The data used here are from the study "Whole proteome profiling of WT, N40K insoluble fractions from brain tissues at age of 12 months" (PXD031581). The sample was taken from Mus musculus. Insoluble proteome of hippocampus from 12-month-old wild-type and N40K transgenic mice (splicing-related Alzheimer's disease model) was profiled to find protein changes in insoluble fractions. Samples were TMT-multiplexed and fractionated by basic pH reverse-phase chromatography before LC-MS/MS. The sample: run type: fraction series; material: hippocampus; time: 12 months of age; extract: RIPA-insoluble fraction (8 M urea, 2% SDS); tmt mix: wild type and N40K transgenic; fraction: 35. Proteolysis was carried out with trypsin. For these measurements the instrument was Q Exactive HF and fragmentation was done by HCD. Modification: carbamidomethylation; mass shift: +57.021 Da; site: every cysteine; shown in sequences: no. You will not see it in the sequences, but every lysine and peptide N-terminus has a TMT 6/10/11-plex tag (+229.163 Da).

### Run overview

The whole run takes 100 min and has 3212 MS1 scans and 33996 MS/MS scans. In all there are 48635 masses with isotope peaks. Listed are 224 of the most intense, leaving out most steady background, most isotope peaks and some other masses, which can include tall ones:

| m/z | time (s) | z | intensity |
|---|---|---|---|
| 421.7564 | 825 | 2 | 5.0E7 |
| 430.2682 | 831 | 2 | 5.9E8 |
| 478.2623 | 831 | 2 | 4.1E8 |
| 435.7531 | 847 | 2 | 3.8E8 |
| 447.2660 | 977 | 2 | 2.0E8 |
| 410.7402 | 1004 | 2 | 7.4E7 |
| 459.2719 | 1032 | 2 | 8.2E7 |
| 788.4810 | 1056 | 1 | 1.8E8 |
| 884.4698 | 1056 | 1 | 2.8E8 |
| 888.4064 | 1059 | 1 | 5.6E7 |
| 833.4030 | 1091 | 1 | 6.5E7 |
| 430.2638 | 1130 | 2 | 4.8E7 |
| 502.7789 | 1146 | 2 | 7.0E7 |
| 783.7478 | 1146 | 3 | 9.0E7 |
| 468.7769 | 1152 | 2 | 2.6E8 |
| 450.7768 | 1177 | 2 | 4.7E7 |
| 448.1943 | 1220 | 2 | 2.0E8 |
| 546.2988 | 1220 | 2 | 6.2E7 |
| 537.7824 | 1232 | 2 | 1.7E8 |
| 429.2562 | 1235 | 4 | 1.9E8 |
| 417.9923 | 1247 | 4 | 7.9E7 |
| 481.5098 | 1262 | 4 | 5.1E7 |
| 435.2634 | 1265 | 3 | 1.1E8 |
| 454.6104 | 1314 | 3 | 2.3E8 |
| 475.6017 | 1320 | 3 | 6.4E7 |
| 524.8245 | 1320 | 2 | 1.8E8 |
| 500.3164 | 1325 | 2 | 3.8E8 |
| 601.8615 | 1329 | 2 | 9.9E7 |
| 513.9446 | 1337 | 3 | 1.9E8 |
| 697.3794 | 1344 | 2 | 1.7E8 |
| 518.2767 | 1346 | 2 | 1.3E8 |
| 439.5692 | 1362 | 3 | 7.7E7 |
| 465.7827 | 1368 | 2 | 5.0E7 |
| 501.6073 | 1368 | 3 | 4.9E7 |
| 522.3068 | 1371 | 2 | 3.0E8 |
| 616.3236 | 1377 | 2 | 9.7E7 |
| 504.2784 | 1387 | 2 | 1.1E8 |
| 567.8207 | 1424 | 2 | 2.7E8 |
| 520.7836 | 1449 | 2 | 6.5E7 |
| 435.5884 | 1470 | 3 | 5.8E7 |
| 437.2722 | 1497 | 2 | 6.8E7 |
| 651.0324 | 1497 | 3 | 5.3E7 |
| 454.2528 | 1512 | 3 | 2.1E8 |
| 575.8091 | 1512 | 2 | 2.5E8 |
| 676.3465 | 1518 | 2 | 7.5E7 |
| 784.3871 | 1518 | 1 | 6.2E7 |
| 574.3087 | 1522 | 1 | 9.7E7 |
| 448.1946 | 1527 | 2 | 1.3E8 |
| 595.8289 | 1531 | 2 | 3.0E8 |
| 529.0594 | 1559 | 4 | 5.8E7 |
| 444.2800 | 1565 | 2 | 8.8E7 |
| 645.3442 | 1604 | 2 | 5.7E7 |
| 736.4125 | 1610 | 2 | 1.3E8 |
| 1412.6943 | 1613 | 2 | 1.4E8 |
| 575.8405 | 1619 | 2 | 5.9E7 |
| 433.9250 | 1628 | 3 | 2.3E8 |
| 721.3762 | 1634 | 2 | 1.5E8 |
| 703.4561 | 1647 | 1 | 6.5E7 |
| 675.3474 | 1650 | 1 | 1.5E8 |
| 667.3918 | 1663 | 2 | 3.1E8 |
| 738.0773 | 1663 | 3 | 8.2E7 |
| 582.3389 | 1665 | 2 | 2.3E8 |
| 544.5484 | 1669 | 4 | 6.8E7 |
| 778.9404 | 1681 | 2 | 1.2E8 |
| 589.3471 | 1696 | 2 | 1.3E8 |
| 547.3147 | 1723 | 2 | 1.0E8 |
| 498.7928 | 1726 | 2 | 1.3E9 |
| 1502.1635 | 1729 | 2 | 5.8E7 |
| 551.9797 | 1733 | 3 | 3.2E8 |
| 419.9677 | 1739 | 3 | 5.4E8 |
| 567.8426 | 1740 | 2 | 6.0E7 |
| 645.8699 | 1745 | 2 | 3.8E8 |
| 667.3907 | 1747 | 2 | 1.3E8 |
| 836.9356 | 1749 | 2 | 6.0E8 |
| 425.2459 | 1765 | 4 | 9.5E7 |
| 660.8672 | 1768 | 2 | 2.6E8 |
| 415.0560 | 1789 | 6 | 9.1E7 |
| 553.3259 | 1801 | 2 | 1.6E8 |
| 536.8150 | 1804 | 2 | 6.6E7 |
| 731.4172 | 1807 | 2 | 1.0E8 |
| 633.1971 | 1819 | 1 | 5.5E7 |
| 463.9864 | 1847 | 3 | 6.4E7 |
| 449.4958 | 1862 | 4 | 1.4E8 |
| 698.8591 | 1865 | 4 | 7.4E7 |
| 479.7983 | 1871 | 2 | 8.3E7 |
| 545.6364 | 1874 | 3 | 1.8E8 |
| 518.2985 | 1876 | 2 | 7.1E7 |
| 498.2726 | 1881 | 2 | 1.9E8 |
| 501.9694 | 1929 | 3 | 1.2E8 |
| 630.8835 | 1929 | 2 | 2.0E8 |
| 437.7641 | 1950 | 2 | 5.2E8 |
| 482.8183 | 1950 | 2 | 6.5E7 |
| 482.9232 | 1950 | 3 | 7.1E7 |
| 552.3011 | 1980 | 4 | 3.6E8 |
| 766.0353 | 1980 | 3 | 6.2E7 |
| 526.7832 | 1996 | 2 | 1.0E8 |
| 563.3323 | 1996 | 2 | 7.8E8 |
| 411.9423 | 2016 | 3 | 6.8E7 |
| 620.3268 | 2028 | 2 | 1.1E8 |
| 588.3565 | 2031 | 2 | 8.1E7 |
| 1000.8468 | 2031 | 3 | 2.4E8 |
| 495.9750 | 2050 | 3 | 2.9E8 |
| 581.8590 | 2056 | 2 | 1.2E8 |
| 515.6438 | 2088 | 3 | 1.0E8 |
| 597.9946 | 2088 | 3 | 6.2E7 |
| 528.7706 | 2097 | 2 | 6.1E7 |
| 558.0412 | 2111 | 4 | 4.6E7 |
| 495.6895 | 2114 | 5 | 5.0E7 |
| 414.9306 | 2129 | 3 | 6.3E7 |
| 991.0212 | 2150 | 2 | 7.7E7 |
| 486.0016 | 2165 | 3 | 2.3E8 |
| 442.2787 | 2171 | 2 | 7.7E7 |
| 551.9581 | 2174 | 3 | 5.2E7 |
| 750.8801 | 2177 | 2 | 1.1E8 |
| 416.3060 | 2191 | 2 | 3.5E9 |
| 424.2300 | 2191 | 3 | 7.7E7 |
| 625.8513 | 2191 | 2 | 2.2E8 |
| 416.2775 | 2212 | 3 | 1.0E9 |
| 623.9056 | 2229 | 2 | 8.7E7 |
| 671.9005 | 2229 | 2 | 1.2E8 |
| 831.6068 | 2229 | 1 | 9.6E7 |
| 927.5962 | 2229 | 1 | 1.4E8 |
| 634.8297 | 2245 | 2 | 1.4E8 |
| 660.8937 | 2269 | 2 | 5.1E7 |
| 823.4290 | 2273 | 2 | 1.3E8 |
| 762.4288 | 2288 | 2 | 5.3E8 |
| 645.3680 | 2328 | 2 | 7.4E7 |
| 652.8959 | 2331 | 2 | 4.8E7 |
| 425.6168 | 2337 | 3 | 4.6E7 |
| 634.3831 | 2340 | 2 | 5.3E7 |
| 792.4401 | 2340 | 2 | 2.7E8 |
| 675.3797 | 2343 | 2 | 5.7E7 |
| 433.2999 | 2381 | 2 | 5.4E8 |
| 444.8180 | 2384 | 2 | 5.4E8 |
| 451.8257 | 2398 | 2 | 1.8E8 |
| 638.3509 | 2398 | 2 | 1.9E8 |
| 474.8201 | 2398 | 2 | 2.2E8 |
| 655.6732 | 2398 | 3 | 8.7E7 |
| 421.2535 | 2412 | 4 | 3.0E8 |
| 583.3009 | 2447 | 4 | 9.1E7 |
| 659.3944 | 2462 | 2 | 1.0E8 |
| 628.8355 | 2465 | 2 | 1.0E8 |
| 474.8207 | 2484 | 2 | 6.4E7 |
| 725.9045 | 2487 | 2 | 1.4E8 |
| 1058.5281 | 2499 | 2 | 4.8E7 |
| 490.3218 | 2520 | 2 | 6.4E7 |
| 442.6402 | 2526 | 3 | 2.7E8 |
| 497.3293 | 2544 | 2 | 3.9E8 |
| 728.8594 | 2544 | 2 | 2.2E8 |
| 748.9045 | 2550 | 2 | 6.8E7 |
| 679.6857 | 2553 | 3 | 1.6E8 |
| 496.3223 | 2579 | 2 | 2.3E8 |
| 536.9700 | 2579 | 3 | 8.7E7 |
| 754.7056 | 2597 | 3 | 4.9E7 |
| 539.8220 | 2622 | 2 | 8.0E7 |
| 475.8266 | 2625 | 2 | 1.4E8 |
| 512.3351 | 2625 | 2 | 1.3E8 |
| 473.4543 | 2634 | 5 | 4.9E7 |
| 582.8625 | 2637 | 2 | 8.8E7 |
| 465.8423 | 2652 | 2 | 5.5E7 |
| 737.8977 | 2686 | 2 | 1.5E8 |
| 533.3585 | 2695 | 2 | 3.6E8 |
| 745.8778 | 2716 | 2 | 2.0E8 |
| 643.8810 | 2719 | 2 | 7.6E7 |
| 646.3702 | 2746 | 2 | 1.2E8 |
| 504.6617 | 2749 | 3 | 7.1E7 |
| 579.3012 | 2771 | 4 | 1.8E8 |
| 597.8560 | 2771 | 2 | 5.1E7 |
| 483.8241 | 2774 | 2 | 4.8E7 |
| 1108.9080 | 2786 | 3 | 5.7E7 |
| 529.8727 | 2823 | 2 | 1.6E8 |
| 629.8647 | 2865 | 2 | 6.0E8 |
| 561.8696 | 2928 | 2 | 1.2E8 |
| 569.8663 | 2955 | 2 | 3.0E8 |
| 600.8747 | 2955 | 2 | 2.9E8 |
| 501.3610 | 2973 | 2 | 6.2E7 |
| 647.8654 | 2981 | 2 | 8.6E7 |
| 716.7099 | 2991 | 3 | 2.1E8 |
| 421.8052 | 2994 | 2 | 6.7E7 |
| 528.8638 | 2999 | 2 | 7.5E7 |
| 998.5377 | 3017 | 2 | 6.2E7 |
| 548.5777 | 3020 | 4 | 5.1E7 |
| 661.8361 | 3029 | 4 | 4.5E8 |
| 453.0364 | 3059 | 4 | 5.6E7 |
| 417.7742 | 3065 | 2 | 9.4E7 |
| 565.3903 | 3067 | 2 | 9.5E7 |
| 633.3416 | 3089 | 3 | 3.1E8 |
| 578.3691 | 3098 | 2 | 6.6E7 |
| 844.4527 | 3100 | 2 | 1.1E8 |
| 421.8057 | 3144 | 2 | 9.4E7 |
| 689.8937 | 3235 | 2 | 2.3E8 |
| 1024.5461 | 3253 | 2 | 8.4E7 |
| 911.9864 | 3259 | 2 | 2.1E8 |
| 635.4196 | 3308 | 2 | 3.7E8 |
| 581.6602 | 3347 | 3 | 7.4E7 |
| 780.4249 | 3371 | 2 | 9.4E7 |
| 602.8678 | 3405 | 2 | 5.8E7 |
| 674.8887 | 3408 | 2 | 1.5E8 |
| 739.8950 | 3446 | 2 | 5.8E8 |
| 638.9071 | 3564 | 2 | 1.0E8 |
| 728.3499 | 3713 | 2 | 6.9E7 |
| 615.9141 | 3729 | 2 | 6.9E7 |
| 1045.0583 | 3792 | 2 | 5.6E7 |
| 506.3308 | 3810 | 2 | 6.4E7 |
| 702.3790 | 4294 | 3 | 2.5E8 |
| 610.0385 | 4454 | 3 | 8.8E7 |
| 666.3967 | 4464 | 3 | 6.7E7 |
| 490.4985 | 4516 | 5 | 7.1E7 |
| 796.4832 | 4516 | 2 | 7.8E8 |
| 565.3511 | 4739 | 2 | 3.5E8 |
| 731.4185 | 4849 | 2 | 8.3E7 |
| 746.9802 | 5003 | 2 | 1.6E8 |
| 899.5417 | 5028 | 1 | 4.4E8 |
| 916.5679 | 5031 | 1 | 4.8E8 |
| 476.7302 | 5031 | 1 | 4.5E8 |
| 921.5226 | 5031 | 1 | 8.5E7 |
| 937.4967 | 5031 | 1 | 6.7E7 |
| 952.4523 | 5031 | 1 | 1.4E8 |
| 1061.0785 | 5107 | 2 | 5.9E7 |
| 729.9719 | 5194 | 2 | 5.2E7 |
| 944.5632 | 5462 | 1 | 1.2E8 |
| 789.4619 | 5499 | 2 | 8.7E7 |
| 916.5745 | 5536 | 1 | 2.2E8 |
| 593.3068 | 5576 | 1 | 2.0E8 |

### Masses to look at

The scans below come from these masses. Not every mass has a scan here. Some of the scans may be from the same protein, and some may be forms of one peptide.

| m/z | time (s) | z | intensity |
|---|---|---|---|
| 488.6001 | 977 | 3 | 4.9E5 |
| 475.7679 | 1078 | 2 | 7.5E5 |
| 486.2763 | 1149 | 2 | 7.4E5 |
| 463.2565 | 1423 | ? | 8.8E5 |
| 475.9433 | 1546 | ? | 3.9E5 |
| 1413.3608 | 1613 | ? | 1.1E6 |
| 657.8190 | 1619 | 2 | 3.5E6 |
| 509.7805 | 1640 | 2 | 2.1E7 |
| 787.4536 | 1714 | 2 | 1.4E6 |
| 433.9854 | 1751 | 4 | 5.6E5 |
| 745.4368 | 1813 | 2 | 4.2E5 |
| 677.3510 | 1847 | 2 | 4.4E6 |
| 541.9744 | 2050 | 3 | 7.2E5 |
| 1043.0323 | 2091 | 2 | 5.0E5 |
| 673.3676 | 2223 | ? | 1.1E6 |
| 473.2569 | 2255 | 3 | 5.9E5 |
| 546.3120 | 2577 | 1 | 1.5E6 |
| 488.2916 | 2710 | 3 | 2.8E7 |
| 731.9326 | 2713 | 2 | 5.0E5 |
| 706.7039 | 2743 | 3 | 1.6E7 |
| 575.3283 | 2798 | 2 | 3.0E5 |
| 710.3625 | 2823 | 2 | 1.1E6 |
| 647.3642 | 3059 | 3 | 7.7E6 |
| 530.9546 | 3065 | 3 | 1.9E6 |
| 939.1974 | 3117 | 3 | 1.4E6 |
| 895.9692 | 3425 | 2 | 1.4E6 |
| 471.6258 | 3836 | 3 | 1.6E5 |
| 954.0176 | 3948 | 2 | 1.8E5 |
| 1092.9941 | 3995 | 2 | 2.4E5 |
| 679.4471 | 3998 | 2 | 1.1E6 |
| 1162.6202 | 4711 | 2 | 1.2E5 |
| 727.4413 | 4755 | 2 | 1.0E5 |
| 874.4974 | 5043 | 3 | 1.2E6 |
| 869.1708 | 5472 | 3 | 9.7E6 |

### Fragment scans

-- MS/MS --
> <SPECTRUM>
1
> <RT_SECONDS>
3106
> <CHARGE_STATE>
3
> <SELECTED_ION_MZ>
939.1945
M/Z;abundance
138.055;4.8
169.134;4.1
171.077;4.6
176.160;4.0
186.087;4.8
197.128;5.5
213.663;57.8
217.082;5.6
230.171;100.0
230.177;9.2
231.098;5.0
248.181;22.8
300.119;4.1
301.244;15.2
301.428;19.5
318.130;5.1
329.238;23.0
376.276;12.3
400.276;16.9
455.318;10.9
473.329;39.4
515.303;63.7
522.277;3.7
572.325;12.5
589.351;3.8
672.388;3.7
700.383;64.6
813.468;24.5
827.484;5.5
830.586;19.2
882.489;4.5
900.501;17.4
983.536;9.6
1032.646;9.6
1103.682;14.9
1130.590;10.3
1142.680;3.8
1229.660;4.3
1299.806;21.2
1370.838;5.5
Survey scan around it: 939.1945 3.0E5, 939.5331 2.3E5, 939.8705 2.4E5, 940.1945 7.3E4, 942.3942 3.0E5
Possible sequences:
- VADGQISTEVSEAPVASDKPK | 99%
Protein: Sodium- and chloride-dependent GABA transporter 1 (Slc6a1, P31648)
Peak assignments:
230.171  intact tag
700.383  b5
515.303  b3
473.329  y2
813.468  b6
329.238  b1
1299.806  y8
830.586  y3
900.501  b7
400.276  b2
301.244  a1
1103.682  y6
572.325  b4
376.276  y1
455.318  y2-H2O
1130.590  b9
983.536  b8-H2O
1032.646  y5
217.082  internal-SE
197.128  internal-PV
827.484  internal-PVASDK
1370.838  y9
318.130  internal-STE
231.098  internal-TE
186.087  internal-GQ
882.489  b7-H2O
1229.660  b10
300.119  internal-STE-H2O
169.134  internal-PV-CO
672.388  a5

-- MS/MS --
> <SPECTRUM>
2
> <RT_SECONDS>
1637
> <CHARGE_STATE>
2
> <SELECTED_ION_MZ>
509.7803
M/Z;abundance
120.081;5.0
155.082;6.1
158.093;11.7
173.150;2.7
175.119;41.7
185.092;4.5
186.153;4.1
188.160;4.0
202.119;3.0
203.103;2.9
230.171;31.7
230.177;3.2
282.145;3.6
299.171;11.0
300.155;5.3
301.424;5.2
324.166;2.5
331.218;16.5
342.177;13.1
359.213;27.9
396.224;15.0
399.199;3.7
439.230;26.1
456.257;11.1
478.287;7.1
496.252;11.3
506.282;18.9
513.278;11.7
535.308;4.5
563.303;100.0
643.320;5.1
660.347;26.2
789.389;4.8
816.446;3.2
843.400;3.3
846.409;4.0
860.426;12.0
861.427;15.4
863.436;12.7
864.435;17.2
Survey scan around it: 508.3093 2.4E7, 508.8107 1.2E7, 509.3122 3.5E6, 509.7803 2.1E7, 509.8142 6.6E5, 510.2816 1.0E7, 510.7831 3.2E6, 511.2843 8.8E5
Possible sequences:
- EFGPPSR | 95%
Protein: Kinesin-like protein KIF2A (Kif2a, P28740)
Peak assignments:
563.303  b3
175.119  y1
230.171  intact tag
359.213  b1
439.230  y4-NH3
506.282  b2
331.218  a1
342.177  y3-NH3
158.093  y1-NH3
513.278  y5
496.252  y5-NH3
456.257  y4
478.287  a2
155.082  internal-GP
643.320  y6-NH3
120.081  F immonium
535.308  a3
185.092  internal-PS
282.145  internal-PPS

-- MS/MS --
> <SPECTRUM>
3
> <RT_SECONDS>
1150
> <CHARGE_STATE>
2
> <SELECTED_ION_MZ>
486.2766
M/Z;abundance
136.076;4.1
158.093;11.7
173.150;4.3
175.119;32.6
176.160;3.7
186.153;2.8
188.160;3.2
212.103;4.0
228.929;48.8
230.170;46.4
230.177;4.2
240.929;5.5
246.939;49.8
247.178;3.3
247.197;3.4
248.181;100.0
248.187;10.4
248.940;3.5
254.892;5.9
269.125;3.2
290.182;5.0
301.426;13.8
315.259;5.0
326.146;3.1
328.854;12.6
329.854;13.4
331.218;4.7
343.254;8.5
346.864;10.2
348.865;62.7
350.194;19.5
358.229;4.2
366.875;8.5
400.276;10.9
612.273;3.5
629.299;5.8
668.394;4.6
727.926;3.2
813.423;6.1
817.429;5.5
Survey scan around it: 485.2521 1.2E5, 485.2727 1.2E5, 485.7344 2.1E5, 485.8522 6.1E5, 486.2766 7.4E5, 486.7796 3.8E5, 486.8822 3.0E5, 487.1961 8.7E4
Possible sequences:
- LGPNGER | 90%
Protein: Lysine-specific demethylase 3B (Kdm3b, Q6ZPY7)
Peak assignments:
230.170  intact tag
175.119  y1
158.093  y1-NH3
400.276  b2
343.254  b1
629.299  y6
315.259  a1
668.394  b5
612.273  y6-NH3

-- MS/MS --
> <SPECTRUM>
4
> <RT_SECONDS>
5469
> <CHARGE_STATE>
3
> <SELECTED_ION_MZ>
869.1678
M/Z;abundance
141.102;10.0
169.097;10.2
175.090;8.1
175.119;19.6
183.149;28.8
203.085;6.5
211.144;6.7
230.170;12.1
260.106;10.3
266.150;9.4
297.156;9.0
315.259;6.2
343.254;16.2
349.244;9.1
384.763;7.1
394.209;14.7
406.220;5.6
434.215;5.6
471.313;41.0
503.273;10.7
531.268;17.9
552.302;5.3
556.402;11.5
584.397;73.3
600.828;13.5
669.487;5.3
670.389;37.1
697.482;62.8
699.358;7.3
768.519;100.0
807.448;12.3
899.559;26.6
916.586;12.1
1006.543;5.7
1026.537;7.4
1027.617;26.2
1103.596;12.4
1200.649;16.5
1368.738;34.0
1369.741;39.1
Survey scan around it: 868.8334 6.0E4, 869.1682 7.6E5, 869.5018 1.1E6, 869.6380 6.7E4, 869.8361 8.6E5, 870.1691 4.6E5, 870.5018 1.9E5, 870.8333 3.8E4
Possible sequences:
- IQLIAMQPIPAPPAQHPVLADR | 99%
Protein: UPF0606 protein KIAA1549 (Kiaa1549, Q68FD9)
Peak assignments:
768.519  b5
584.397  b3
697.482  b4
471.313  b2
1369.741  y13+i
670.389  y6
1368.738  y13
183.149  internal-PI-CO
899.559  b6
1027.617  b7
175.119  y1
531.268  internal-PPAQH
1200.649  y11
343.254  b1
394.209  internal-PPAQ
600.828  y11^2
1103.596  y10
807.448  y7
230.170  intact tag
556.402  a3
260.106  internal-MQ
169.097  internal-PA
141.102  internal-PA-CO
266.150  internal-PAP
297.156  internal-PAQ
175.090  internal-AM-CO
211.144  internal-PI
203.085  internal-AM
315.259  a1
1006.543  y9
434.215  internal-PAQH
552.302  y10^2
669.487  a4

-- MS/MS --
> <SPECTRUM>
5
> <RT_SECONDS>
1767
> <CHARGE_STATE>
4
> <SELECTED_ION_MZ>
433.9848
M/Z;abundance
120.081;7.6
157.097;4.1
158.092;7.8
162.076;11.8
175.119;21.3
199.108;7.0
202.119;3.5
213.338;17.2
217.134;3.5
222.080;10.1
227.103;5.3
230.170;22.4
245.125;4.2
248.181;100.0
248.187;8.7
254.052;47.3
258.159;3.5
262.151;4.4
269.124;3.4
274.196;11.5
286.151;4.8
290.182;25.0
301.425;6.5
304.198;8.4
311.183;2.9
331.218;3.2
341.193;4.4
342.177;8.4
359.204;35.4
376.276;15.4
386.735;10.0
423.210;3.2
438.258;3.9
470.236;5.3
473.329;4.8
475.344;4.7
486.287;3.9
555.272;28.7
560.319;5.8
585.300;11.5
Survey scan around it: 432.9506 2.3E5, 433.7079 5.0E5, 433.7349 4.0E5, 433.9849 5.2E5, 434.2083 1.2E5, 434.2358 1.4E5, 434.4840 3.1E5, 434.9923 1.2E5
Possible sequences:
- RRTEMPFPEPSR picked at isotope +1 | 85%
Protein: Storkhead-box protein 2 (Stox2, Q499E5)
Peak assignments:
359.204  y3
230.170  intact tag
175.119  y1
585.300  y5
386.735  b4^2
342.177  y3-NH3
158.092  y1-NH3
120.081  F immonium
470.236  y4-H2O
341.193  y3-H2O
262.151  y2
245.125  y2-NH3
258.159  b4^3

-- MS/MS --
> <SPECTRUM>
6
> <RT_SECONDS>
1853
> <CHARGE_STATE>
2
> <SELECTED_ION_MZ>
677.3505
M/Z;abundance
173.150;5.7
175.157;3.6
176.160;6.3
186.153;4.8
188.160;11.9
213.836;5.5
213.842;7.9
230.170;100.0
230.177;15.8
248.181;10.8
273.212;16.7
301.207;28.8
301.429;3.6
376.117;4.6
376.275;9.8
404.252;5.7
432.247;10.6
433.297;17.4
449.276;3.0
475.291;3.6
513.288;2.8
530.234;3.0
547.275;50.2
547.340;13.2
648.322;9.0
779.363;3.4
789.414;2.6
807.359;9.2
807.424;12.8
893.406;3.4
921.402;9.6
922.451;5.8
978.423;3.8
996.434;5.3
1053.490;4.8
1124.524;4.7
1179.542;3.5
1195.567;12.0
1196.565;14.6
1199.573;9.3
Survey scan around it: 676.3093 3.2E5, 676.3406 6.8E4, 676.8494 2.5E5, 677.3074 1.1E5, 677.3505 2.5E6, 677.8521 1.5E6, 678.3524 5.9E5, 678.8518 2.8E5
Possible sequences:
- AMDEMNGK | 99%
Protein: Heterogeneous nuclear ribonucleoprotein Q (Hnrnpr, Q8VHM5)
Peak assignments:
230.170  intact tag
547.275  b3
301.207  b1
433.297  y2
273.212  a1
547.340  y3
807.424  y5
432.247  b2
376.275  y1
921.402  b6
807.359  b5
922.451  y6
404.252  a2
1053.490  y7
376.117  internal-MDE
978.423  b7
779.363  a5
893.406  a6
789.414  y5-H2O

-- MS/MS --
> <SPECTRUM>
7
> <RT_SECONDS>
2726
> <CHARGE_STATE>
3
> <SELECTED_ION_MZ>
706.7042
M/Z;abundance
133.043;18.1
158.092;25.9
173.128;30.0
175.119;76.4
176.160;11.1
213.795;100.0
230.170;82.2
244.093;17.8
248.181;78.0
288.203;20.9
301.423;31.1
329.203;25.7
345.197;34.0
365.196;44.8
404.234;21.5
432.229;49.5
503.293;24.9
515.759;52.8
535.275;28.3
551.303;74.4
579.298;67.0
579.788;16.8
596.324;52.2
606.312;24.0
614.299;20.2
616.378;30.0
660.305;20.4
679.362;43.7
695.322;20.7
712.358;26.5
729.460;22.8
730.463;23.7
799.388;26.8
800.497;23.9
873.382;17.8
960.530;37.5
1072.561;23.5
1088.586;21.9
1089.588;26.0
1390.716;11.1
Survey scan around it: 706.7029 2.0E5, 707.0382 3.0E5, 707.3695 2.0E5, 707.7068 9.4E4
Possible sequences:
- GNRGDSVDQCALIQSIR | 99%
Protein: Collagen alpha-3(VI) chain (Col6a3, E9PWQ3)
Peak assignments:
230.170  intact tag
175.119  y1
515.759  b8^2
365.196  b5^2
960.530  y8
616.378  y5
799.388  b6-NH3
712.358  b5-NH3
1089.588  y9+i
158.092  y1-NH3
503.293  y4
800.497  y7
729.460  y6
1088.586  y9
288.203  y2
695.322  b11^2
133.043  C(cam) immonium
579.788  b9^2

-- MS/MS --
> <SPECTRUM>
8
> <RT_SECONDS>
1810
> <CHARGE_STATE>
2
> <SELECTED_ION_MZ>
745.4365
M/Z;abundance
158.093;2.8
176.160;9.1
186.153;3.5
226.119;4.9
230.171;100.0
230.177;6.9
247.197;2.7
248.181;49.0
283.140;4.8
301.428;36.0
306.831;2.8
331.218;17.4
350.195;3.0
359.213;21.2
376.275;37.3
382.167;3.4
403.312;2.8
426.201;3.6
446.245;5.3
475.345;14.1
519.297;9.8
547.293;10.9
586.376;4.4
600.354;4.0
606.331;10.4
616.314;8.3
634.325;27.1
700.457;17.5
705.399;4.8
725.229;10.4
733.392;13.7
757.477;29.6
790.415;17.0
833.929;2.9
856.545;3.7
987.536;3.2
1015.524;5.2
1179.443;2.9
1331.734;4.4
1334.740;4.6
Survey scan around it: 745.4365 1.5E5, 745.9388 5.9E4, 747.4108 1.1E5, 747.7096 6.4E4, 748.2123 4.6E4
Possible sequences:
- ESTSVGPQVK | 99%
Protein: Zinc finger CCCH domain-containing protein 18 (Zc3h18, Q0P678)
Peak assignments:
230.171  intact tag
376.275  y1
757.477  y5
634.325  b4
359.213  b1
700.457  y4
331.218  a1
790.415  b6
475.345  y2
733.392  b5
547.293  b3
606.331  a4
519.297  a3
616.314  b4-H2O
446.245  b2
1015.524  b8
226.119  internal-PQ
283.140  internal-GPQ
705.399  a5
586.376  y3-NH3
856.545  y6
987.536  a8

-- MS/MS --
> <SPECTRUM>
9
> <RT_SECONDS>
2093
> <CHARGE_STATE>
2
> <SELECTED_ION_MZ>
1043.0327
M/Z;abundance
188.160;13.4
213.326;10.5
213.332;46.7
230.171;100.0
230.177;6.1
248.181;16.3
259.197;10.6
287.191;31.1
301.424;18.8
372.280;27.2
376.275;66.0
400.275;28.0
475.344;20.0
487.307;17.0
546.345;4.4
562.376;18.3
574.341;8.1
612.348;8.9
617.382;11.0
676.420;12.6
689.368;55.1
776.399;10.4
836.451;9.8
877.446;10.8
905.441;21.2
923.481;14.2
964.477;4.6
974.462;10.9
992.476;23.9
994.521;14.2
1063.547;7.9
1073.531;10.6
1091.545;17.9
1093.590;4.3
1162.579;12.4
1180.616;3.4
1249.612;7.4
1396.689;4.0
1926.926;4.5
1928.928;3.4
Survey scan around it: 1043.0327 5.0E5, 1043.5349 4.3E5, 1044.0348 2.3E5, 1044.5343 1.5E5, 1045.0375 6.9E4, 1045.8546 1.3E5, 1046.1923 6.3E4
Possible sequences:
- GISSDSESVASCNSVK | 99%
Protein: Neuron navigator 2 (Nav2, V9GXT3)
Peak assignments:
230.171  intact tag
376.275  y1
689.368  b5
287.191  b1
400.275  b2
372.280  a2
992.476  b8
905.441  b7
475.344  y2
562.376  y3
1091.545  b9
487.307  b3
923.481  y6
994.521  y7
676.420  y4
1162.579  b10
974.462  b8-H2O
877.446  a7
259.197  a1
1073.531  b9-H2O
776.399  b6
836.451  y5
574.341  b4
1063.547  a9
1249.612  b11
964.477  a8
546.345  a4
1093.590  y8
1396.689  y11
1180.616  y9

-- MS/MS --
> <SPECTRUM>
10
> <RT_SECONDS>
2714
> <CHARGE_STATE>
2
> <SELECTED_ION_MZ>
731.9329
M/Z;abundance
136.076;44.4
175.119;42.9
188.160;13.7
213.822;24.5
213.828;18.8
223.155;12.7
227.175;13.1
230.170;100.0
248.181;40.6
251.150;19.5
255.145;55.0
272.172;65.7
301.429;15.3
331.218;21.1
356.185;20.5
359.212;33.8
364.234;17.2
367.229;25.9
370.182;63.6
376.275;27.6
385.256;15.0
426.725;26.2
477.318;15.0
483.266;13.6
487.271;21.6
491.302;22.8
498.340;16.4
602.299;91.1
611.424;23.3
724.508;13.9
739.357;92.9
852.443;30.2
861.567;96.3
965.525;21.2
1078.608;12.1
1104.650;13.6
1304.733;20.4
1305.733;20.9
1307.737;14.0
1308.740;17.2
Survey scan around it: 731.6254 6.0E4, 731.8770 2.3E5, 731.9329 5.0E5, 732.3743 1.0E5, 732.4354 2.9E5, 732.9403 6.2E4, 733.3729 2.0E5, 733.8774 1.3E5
Possible sequences:
- EQDHIIIIPR | 99%
Protein: Gamma-adducin (Add3, Q9QYB5)
Peak assignments:
230.170  intact tag
861.567  y7
739.357  b4
602.299  b3
272.172  y2
255.145  y2-NH3
175.119  y1
359.212  b1
852.443  b5
426.725  b5^2
611.424  y5
487.271  b2
965.525  b6
331.218  a1
251.150  internal-HI
364.234  internal-HII
498.340  y4
385.256  y3
477.318  internal-HIII
724.508  y6
1104.650  y9
483.266  b6^2
227.175  internal-II
223.155  internal-HI-CO
1078.608  b7

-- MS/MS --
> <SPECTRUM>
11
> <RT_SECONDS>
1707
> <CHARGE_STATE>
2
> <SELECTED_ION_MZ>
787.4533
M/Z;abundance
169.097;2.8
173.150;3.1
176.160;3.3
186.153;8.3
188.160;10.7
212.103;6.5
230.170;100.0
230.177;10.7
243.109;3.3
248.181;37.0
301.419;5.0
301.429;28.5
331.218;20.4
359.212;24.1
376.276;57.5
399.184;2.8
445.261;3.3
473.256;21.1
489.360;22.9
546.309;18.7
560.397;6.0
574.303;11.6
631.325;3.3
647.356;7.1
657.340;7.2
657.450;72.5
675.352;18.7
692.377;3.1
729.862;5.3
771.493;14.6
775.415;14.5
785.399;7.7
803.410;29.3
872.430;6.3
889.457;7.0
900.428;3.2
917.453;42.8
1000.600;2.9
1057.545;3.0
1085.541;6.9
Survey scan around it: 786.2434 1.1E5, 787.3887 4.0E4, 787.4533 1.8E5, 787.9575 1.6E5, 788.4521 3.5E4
Possible sequences:
- ENTTQNPALK | 99%
Protein: FAD synthase (Flad1, Q8R123)
Peak assignments:
230.170  intact tag
657.450  y4
376.276  y1
917.453  b6
803.410  b5
359.212  b1
489.360  y2
473.256  b2
331.218  a1
546.309  a3
675.352  b4
771.493  y5
775.415  a5
574.303  b3
785.399  b5-H2O
657.340  b4-H2O
647.356  a4
889.457  a6
1085.541  b8
212.103  internal-NP
560.397  y3
243.109  internal-QN
445.261  a2
900.428  b6-NH3
1057.545  a8
1000.600  y7
169.097  internal-PA

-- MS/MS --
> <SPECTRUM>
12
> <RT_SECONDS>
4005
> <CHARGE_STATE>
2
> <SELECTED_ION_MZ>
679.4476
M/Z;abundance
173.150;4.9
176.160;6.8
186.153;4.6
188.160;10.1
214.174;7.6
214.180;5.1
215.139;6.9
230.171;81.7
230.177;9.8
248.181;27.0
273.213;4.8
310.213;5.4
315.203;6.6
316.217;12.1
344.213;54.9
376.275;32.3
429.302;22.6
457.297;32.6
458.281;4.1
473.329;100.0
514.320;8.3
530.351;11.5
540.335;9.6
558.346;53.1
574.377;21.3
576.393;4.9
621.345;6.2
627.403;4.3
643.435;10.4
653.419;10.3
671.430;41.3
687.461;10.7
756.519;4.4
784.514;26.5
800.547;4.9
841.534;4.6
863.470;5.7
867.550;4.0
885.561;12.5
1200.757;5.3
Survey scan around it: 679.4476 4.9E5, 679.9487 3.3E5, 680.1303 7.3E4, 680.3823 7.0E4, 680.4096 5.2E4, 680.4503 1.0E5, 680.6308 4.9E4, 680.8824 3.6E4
Possible sequences:
- NLTLLTPK | 99%
Protein: Storkhead-box protein 2 (Stox2, Q499E5)
Peak assignments:
473.329  y2
230.171  intact tag
344.213  b1
558.346  b3
671.430  b4
457.297  b2
376.275  y1
784.514  b5
429.302  a2
574.377  y3
885.561  b6
316.217  a1
530.351  a3
687.461  y4
643.435  a4
653.419  b4-H2O
540.335  b3-H2O
215.139  internal-LT
800.547  y5
756.519  a5
867.550  b6-H2O

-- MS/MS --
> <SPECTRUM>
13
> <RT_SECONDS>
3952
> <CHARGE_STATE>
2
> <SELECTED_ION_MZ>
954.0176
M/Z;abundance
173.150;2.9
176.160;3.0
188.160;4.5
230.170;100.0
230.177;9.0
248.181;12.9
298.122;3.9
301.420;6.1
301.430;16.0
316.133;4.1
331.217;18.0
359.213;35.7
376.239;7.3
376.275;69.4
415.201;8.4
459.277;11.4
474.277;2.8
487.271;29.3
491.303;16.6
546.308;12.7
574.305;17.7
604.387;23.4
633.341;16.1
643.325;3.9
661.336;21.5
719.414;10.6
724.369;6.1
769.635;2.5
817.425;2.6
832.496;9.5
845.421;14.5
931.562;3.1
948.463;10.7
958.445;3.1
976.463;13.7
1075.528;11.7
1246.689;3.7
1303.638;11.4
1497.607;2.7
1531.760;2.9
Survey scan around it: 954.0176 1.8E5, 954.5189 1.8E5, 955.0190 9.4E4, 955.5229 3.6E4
Possible sequences:
- EQSSPSMVLDIDK | 99%
Protein: Rho-associated protein kinase 1 (Rock1, P70335)
Peak assignments:
230.170  intact tag
376.275  y1
359.213  b1
487.271  b2
604.387  y3
661.336  b4
331.217  a1
574.305  b3
491.303  y2
633.341  a4
845.421  b6
976.463  b7
546.308  a3
1075.528  b8
459.277  a2
1303.638  b10
948.463  a7
719.414  y4
832.496  y5
415.201  internal-PSMV
316.133  internal-PSM
298.122  internal-PSM-H2O
643.325  b4-H2O
1246.689  y9
931.562  y6
958.445  b7-H2O
1531.760  b12
474.277  y2-NH3
817.425  a6

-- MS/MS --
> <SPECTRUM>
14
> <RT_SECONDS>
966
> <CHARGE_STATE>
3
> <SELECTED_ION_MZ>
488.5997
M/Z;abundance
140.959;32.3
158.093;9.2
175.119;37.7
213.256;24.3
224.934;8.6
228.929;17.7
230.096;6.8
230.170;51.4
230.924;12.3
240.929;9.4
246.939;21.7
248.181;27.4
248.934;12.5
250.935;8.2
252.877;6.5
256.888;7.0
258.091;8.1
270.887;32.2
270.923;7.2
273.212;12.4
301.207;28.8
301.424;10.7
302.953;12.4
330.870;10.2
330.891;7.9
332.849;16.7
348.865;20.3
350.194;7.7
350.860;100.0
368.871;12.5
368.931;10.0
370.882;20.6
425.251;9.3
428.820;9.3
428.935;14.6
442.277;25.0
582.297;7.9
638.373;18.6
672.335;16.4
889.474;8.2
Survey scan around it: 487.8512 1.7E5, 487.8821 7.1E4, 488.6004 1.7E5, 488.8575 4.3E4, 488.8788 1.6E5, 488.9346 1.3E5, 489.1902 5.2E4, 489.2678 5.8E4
Possible sequences:
- APCGGHGRPGIR | 90%
Protein: Hyaluronan and proteoglycan link protein 2 (Hapln2, Q9ESM3)
Peak assignments:
230.170  intact tag
175.119  y1
301.207  b1
442.277  y4
638.373  y6-NH3
672.335  b5
273.212  a1
158.093  y1-NH3
889.474  y9-NH3
582.297  y11^2

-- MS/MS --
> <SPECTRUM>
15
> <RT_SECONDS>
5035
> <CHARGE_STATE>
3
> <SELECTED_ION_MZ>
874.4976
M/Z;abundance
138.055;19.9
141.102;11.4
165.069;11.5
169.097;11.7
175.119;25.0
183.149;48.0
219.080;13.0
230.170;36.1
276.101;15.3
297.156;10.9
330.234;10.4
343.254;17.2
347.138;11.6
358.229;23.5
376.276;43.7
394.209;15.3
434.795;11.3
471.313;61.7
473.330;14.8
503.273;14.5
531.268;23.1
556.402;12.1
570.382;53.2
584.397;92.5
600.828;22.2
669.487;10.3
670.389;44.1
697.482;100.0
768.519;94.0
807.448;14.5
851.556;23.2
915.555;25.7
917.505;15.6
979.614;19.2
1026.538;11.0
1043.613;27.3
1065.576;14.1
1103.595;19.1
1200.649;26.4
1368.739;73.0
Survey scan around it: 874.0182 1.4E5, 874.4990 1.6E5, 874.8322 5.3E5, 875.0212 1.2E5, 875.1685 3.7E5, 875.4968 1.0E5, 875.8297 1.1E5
Relative to scan 4, the neutral mass is about 15.99 Da heavier. The peaks in common include scan 4's b5, y1, y6, y7, y10, y11, y11^2 and y13. Moved by the same mass: scan 4's b6 to 915.555, b7 to 1043.613.
Possible sequences:
- IQLIAM(ox)QPIPAPPAQHPVLADR | 99%
Protein: UPF0606 protein KIAA1549 (Kiaa1549, Q68FD9)
Peak assignments:
697.482  b4
768.519  b5
584.397  b3
1368.739  y13
471.313  b2
670.389  y6
230.170  intact tag
1043.613  b7
1200.649  y11
915.555  b6
175.119  y1
851.556  b6-CH4SO
531.268  internal-PPAQH
600.828  y11^2
979.614  b7-CH4SO
1103.595  y10
343.254  b1
917.505  y8-H2O
276.101  internal-M(ox)Q
394.209  internal-PPAQ
807.448  y7
219.080  internal-AM(ox)
556.402  a3
169.097  internal-PA
347.138  internal-AM(ox)Q
141.102  internal-PA-CO
297.156  internal-PAQ
669.487  a4

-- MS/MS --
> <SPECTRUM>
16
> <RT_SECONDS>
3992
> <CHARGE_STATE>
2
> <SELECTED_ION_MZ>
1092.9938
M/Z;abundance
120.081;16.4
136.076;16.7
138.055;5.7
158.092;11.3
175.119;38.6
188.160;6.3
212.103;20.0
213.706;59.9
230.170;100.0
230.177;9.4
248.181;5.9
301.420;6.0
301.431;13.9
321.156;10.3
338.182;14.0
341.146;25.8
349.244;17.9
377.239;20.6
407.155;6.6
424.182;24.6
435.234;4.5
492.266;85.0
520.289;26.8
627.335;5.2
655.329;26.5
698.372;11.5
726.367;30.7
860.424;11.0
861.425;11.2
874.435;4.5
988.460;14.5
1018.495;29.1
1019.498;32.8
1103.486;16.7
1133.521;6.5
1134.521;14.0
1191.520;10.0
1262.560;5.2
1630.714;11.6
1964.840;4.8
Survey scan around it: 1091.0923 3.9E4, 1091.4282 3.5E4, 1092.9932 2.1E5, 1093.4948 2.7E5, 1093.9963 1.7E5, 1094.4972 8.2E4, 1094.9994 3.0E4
Possible sequences:
- FDYAFDDSAPNEM(ox)VYR | 99%
Protein: Kinesin-like protein KIF2A (Kif2a, P28740)
Peak assignments:
230.170  intact tag
492.266  b2
175.119  y1
1019.498  y9-CH4SO+i
726.367  b4
1018.495  y9-CH4SO
520.289  y4-CH4SO
655.329  b3
341.146  internal-PNE
377.239  b1
212.103  internal-PN
349.244  a1
136.076  Y immonium
1103.486  b7
120.081  F immonium
988.460  b6
338.182  y2
698.372  a4
158.092  y1-NH3
861.425  y7-CH4SO+i
860.424  y7-CH4SO
321.156  y2-NH3
1133.521  y10-CH4SO
627.335  a3

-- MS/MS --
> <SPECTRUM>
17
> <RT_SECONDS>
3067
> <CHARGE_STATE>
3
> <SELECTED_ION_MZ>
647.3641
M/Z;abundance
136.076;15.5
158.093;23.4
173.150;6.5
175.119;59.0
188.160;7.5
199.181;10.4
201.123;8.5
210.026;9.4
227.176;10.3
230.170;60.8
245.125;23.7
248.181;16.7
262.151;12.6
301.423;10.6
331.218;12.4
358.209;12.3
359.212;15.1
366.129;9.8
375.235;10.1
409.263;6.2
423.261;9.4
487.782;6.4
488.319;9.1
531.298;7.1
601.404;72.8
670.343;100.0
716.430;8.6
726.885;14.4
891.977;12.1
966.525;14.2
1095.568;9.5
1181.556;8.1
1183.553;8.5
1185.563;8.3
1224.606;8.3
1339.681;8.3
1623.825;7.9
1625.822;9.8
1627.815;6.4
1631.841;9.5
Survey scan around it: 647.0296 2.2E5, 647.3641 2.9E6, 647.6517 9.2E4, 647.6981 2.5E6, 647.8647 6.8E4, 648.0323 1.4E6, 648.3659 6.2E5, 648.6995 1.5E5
Possible sequences:
- EKEESYDLILSR | 99%
Protein: Glutathione S-transferase A4 (Gsta4, P24472)
Peak assignments:
670.343  b7^2
601.404  y5
230.170  intact tag
175.119  y1
245.125  y2-NH3
158.093  y1-NH3
136.076  Y immonium
359.212  b1
726.885  b8^2
966.525  y8
262.151  y2
331.218  a1
358.209  y3-NH3
199.181  internal-LI-CO
227.176  internal-LI
375.235  y3
366.129  internal-SYD
1095.568  y9
423.261  b3^2
488.319  y4
716.430  y6
201.123  internal-LS
1339.681  b7
1224.606  y10
531.298  b5^2
487.782  b4^2

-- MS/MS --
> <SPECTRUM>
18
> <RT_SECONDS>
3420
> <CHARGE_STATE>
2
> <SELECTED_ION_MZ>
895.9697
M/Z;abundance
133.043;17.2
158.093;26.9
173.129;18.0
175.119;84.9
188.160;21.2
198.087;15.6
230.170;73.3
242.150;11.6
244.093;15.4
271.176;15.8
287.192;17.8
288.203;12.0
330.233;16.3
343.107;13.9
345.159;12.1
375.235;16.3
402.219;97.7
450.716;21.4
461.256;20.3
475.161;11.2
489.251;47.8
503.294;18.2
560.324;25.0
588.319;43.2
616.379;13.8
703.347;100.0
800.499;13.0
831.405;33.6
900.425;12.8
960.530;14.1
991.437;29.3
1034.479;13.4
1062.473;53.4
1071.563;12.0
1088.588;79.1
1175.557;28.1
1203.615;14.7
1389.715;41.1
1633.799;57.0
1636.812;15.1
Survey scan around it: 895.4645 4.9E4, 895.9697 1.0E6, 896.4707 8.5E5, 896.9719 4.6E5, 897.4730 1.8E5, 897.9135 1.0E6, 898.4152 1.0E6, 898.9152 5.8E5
Relative to scan 7, the neutral mass is about 327.17 Da lighter. Shared peaks include scan 7's y1, y2, y4, y5, y7, y8 and y9.
Possible sequences:
- GDSVDQCALIQSIR | 99%
Protein: Collagen alpha-3(VI) chain (Col6a3, E9PWQ3)
Peak assignments:
703.347  b5
402.219  b2
175.119  y1
1088.588  y9
230.170  intact tag
1062.473  b8
489.251  b3
588.319  b4
1389.715  y12
831.405  b6
991.437  b7
1175.557  b9
158.093  y1-NH3
560.324  a4
461.256  a3
503.294  y4
287.192  b1
133.043  C(cam) immonium
375.235  y3
271.176  y2-NH3
244.093  internal-DQ
1203.615  y10
960.530  y8
616.379  y5
1034.479  a8
800.499  y7
345.159  internal-CAL
288.203  y2
1071.563  y9-NH3
242.150  internal-IQ
475.161  internal-DQCA

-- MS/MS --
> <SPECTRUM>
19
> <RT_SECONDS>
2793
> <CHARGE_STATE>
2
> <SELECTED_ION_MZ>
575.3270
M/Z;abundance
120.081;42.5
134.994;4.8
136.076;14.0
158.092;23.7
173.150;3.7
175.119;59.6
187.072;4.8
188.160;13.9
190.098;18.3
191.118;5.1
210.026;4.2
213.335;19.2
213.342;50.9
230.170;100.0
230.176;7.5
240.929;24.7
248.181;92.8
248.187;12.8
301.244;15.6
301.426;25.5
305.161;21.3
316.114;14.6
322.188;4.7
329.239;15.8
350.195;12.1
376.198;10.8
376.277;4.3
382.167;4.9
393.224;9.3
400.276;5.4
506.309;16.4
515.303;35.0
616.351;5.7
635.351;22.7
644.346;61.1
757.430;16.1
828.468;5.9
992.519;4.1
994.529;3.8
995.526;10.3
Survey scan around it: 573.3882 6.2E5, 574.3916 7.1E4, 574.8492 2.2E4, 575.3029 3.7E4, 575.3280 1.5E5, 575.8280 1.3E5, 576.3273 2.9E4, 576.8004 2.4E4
Possible sequences:
- VADEIAFR | 99%
Protein: Phosphorylated adapter RNA export protein (Phax, Q9JJT9)
Peak assignments:
230.170  intact tag
644.346  b4
175.119  y1
120.081  F immonium
515.303  b3
158.092  y1-NH3
635.351  y5
305.161  y2-NH3
506.309  y4
757.430  b5
329.239  b1
301.244  a1
316.114  internal-ADE
376.198  y3-NH3
393.224  y3
828.468  b6
616.351  a4
400.276  b2
187.072  internal-AD
322.188  y2

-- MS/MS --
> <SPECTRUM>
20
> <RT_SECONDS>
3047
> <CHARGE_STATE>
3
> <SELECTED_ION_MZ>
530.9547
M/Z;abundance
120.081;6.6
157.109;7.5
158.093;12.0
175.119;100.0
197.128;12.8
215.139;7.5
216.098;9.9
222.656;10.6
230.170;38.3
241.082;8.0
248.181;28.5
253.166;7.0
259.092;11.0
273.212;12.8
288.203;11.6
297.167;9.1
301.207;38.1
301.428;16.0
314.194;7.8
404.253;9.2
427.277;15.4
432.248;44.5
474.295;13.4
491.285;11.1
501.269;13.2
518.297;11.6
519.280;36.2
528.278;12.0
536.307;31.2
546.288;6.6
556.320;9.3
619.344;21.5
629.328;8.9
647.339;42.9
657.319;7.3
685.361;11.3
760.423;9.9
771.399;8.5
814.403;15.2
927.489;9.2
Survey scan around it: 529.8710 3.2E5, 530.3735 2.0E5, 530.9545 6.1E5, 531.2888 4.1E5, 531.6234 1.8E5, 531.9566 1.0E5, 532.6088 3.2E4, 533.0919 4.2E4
Possible sequences:
- AMSQLEEELRR | 99%
Protein: Centrosomal protein of 135 kDa (Cep135, Q6P5D4)
Peak assignments:
175.119  y1
432.248  b2
647.339  b4
230.170  intact tag
301.207  b1
519.280  b3
619.344  a4
427.277  y3-NH3
814.403  y6-NH3
501.269  b3-H2O
273.212  a1
158.093  y1-NH3
528.278  y8-NH3^2
685.361  y5-NH3
491.285  a3
259.092  internal-EE
222.656  y3^2
760.423  b5
216.098  internal-SQ
556.320  y4-NH3
927.489  y7-NH3
404.253  a2
629.328  b4-H2O
241.082  internal-EE-H2O
314.194  y2-NH3
157.109  y1-H2O

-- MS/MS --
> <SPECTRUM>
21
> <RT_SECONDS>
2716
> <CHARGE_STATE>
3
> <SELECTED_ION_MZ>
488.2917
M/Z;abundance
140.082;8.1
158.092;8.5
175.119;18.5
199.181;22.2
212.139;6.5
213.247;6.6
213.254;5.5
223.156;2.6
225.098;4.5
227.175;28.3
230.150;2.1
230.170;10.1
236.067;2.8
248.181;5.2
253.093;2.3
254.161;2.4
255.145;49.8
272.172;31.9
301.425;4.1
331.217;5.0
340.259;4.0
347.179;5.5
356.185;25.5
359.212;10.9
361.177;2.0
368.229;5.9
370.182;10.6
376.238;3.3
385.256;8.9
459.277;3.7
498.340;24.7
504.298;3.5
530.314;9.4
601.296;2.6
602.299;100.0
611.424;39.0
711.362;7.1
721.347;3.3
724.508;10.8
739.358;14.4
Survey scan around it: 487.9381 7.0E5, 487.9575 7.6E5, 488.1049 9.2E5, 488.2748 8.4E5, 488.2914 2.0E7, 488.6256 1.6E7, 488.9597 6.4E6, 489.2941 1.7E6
The same neutral mass as scan 10, at another charge and at about the same time. Shared peaks include that scan's b3, b4, y1, y2, y3, y4, y5 and y6.
Possible sequences:
- EQDHIIIIPR | 99%
Protein: Gamma-adducin (Add3, Q9QYB5)
Peak assignments:
602.299  b3
255.145  y2-NH3
611.424  y5
272.172  y2
227.175  internal-II
498.340  y4
199.181  internal-II-CO
175.119  y1
739.358  b4
359.212  b1
724.508  y6
370.182  b4^2
230.170  intact tag
385.256  y3
158.092  y1-NH3
711.362  a4
368.229  y3-NH3
331.217  a1
225.098  internal-DH-CO
340.259  internal-III
459.277  a2
721.347  b4-H2O
254.161  y2-H2O
253.093  internal-DH
361.177  b4-H2O^2

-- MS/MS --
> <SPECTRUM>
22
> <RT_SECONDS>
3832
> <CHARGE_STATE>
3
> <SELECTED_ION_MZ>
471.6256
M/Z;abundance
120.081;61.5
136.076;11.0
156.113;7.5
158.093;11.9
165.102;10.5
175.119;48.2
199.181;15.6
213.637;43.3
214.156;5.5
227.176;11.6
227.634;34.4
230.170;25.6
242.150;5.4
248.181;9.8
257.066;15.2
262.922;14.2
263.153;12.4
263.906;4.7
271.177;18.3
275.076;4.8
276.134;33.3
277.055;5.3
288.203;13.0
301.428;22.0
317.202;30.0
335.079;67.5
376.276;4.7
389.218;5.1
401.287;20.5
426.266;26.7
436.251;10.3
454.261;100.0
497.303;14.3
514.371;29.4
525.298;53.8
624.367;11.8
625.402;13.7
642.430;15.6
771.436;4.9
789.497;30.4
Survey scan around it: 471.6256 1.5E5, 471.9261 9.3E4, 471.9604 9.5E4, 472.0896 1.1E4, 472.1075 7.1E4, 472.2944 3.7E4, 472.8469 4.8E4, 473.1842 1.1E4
Possible sequences:
- SHAVFQIILR | 99%
Protein: Kinesin-like protein KIF2A (Kif2a, P28740)
Peak assignments:
454.261  b2
120.081  F immonium
525.298  b3
175.119  y1
227.634  b2^2
276.134  internal-FQ
789.497  y6
317.202  b1
514.371  y4
426.266  a2
230.170  intact tag
401.287  y3
271.177  y2-NH3
642.430  y5
199.181  internal-II-CO
497.303  a3
625.402  y5-NH3
288.203  y2
263.153  b3^2
158.093  y1-NH3
624.367  b4
227.176  internal-II
436.251  b2-H2O
214.156  internal-QI-CO
242.150  internal-QI
389.218  internal-FQI
771.436  b5

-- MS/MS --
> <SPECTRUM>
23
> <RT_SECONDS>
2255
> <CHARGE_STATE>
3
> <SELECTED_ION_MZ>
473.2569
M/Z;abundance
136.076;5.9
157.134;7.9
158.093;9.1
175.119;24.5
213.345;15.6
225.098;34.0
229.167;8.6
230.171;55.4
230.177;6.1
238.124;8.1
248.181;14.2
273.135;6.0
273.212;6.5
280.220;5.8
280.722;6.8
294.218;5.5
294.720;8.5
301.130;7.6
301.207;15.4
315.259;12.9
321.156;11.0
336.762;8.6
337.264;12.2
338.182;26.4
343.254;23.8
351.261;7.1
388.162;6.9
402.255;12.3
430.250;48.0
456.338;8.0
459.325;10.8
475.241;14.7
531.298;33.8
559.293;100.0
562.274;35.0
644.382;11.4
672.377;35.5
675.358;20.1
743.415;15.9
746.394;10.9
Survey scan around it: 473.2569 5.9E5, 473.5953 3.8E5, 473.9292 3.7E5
Possible sequences:
- AEELALSHYR | 90%
Protein: Spermatogenesis-defective protein 39 homolog (Vipas39, Q8BGQ1)
Peak assignments:
559.293  b3
230.171  intact tag
430.250  b2
672.377  b4
562.274  y4
225.098  internal-SH
531.298  a3
338.182  y2
175.119  y1
675.358  y5
743.415  b5
301.207  b1
475.241  y3
402.255  a2
644.382  a4
321.156  y2-NH3
746.394  y6
158.093  y1-NH3
238.124  y3^2
301.130  internal-HY
388.162  internal-SHY
273.212  a1
273.135  internal-HY-CO
136.076  Y immonium

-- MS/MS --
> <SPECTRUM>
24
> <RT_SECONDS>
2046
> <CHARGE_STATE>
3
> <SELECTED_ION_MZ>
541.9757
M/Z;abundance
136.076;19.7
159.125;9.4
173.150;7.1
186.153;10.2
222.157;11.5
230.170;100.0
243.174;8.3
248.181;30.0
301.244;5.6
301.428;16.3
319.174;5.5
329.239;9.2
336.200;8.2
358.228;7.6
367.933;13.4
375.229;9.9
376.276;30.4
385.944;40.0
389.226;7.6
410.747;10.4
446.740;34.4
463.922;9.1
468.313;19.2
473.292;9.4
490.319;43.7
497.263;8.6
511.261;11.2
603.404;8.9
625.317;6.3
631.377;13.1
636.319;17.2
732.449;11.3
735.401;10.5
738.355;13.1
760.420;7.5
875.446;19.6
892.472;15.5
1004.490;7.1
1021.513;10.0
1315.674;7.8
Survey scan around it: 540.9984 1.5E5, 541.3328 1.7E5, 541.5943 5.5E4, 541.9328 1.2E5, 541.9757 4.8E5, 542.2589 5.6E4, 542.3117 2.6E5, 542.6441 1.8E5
Possible sequences:
- VRYEDEINK | 99%
Protein: Keratin, type II cytoskeletal 75 (Krt75, Q8BGZ7) (or a close relative), a common contaminant
Peak assignments:
230.170  intact tag
490.319  y2
446.740  b5^2
376.276  y1
136.076  Y immonium
875.446  b5-NH3
468.313  b2-NH3
892.472  b5
631.377  b3-NH3
732.449  y4
511.261  b6^2
1021.513  b6
473.292  y2-NH3
329.239  b1
603.404  y3
243.174  b2^2
389.226  b4^2
760.420  b4-NH3
1004.490  b6-NH3
301.244  a1

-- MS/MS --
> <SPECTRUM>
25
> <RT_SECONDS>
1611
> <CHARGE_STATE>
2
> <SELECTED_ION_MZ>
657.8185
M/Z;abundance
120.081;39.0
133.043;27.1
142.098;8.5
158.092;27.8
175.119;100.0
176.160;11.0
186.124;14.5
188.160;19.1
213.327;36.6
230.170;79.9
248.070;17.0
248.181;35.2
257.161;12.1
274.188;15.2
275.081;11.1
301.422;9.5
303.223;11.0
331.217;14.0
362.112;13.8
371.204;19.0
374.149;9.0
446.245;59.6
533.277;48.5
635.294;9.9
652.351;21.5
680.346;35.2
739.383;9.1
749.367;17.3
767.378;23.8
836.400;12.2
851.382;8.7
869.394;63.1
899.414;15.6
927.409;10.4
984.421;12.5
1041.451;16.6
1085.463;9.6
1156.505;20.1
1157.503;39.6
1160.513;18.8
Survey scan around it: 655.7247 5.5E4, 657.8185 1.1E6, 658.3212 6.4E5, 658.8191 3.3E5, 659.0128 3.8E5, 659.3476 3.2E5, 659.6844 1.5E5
Possible sequences:
- TDSFSCNVR | 99%
Protein: Immunoglobulin heavy constant gamma 2B (Ighg2b, P01867)
Peak assignments:
175.119  y1
230.170  intact tag
869.394  y7
446.245  b2
533.277  b3
120.081  F immonium
680.346  b4
158.092  y1-NH3
133.043  C(cam) immonium
767.378  b5
652.351  a4
371.204  y3-NH3
749.367  b5-H2O
248.070  internal-SC
1041.451  b7
899.414  a6
274.188  y2
331.217  b1
362.112  internal-SCN
984.421  y8
257.161  y2-NH3
275.081  internal-CN
303.223  a1
927.409  b6
635.294  y5
739.383  a5
374.149  internal-CNV
851.382  y7-H2O

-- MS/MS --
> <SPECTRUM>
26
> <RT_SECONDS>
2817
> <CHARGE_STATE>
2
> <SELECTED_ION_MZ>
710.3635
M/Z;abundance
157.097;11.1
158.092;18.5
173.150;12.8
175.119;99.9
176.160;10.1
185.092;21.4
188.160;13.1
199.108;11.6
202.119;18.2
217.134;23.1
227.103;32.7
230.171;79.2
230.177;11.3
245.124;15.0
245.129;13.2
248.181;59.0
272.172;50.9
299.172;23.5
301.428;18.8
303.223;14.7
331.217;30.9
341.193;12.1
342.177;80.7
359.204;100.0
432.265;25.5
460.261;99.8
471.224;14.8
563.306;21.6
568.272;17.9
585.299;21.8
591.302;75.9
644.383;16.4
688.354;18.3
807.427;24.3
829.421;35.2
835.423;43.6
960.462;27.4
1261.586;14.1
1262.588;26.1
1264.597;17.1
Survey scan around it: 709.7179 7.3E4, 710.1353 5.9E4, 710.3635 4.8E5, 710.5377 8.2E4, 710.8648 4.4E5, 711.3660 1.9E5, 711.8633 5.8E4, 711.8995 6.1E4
Possible sequences:
- TEMPFPEPSR | 99%
Protein: Storkhead-box protein 2 (Stox2, Q499E5)
Peak assignments:
359.204  y3
175.119  y1
460.261  b2
342.177  y3-NH3
230.171  intact tag
591.302  b3
835.423  b5
829.421  y7
227.103  internal-PE
331.217  b1
960.462  y8
432.265  a2
807.427  a5
217.134  internal-PF-CO
585.299  y5
563.306  a3
185.092  internal-PS
158.092  y1-NH3
688.354  b4
568.272  y5-NH3
245.124  y2-NH3
471.224  y4-NH3
303.223  a1
245.129  internal-PF
341.193  y3-H2O
199.108  internal-PE-CO
157.097  internal-PS-CO

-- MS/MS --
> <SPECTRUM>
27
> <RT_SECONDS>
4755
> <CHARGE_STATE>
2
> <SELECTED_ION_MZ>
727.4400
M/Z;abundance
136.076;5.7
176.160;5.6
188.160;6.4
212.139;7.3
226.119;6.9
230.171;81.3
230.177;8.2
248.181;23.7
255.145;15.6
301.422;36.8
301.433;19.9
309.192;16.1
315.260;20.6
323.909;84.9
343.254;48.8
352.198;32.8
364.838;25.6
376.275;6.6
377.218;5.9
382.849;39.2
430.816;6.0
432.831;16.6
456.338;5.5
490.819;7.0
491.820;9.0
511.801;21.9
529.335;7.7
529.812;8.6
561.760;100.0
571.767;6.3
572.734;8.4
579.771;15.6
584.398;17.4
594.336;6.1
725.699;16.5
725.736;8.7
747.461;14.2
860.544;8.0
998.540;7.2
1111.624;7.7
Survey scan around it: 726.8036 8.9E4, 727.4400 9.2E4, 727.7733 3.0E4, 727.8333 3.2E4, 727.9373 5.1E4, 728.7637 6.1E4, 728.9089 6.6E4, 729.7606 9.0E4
Possible sequences:
- LIGAYLPQPPR | 99%
Protein: Disco interacting protein 2 homolog C (Dip2c, E9PWR4)
Peak assignments:
230.171  intact tag
343.254  b1
352.198  y3-NH3
315.260  a1
584.398  b4
255.145  y2-NH3
747.461  b5
860.544  b6
1111.624  y10
998.540  y9
594.336  y5
136.076  Y immonium
456.338  b2

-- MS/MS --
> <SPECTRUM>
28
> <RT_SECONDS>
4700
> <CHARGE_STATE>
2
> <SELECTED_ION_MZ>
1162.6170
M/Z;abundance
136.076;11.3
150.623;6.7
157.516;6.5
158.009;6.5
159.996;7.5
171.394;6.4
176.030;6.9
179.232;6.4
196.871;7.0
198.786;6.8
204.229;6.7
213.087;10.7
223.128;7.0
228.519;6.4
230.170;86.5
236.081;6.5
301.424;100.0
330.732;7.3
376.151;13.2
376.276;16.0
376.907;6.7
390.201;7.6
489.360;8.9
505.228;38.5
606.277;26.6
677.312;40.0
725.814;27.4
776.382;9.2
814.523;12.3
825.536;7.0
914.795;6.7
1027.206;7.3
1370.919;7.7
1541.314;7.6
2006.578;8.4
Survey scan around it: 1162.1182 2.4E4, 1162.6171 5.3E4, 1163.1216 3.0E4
Possible sequences:
- CDTAVGTPDYISPEVLK picked at isotope +1 | 99%
Protein: Rho-associated protein kinase 1 (Rock1, P70335) (or a close relative)
Peak assignments:
230.170  intact tag
677.312  b4
505.228  b2
606.277  b3
376.276  y1
376.151  internal-PDY
814.523  y5
136.076  Y immonium
776.382  b5
489.360  y2
390.201  b1

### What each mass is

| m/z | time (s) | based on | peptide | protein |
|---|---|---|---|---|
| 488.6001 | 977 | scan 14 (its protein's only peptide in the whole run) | APCGGHGRPGIR | Hapln2 (rests on one peptide) |
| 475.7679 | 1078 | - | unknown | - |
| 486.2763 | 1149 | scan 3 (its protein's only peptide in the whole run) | LGPNGER | Kdm3b (rests on one peptide) |
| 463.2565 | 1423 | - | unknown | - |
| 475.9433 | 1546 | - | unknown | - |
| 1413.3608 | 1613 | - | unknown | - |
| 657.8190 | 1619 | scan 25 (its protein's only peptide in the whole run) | TDSFSCNVR | Ighg2b (rests on one peptide) |
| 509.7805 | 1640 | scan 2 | EFGPPSR | Kif2a |
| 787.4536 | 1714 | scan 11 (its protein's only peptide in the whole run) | ENTTQNPALK | Flad1 (rests on one peptide) |
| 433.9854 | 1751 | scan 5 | RRTEMPFPEPSR picked at isotope +1 | Stox2 |
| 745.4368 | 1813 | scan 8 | ESTSVGPQVK | Zc3h18 |
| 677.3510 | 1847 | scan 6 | AMDEMNGK | Hnrnpr |
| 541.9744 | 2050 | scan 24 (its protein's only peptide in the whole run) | VRYEDEINK | Krt75 (or a close relative), a contaminant (rests on one peptide) |
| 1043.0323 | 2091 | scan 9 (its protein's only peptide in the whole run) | GISSDSESVASCNSVK | Nav2 (rests on one peptide) |
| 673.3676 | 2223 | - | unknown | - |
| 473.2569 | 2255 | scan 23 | AEELALSHYR | Vipas39 |
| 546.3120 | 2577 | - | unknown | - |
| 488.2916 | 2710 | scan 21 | EQDHIIIIPR | Add3 |
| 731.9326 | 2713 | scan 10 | EQDHIIIIPR | Add3 |
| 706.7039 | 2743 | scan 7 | GNRGDSVDQCALIQSIR | Col6a3 |
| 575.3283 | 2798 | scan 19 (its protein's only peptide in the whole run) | VADEIAFR | Phax (rests on one peptide) |
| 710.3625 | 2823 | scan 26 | TEMPFPEPSR | Stox2 |
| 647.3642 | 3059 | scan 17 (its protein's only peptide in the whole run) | EKEESYDLILSR | Gsta4 (rests on one peptide) |
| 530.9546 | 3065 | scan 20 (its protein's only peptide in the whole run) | AMSQLEEELRR | Cep135 (rests on one peptide) |
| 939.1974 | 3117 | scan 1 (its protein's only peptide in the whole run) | VADGQISTEVSEAPVASDKPK | Slc6a1 (rests on one peptide) |
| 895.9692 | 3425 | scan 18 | GDSVDQCALIQSIR | Col6a3 |
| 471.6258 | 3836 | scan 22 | SHAVFQIILR | Kif2a |
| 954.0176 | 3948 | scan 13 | EQSSPSMVLDIDK | Rock1 |
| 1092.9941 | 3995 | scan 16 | FDYAFDDSAPNEM(ox)VYR | Kif2a |
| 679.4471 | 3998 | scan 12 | NLTLLTPK | Stox2 |
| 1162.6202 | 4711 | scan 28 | CDTAVGTPDYISPEVLK picked at isotope +1 | Rock1 (or a close relative) |
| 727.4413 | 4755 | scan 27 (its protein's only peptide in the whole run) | LIGAYLPQPPR | Dip2c (rests on one peptide) |
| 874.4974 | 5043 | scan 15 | IQLIAM(ox)QPIPAPPAQHPVLADR | Kiaa1549 |
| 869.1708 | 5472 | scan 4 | IQLIAMQPIPAPPAQHPVLADR | Kiaa1549 |

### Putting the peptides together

- Scans 2, 16 and 22: 3 peptides of Kinesin-like protein KIF2A (Kif2a, P28740). These scans cover residues 147-153, 275-290 and 434-443 of its 705 residues.
- Scans 5, 12 and 26: 3 peptides of Storkhead-box protein 2 (Stox2, Q499E5). These scans cover residues 449-460 and 821-828 of its 926 residues.
- Scans 7 and 18: 2 peptides of Collagen alpha-3(VI) chain (Col6a3, E9PWQ3). These scans cover residues 2365-2381 of its 3284 residues.
- Scans 13 and 28: 2 peptides of Rho-associated protein kinase 1 (Rock1, P70335). These scans cover residues 231-247 and 1160-1172 of its 1354 residues. 1 of the peptides could also come from a close relative.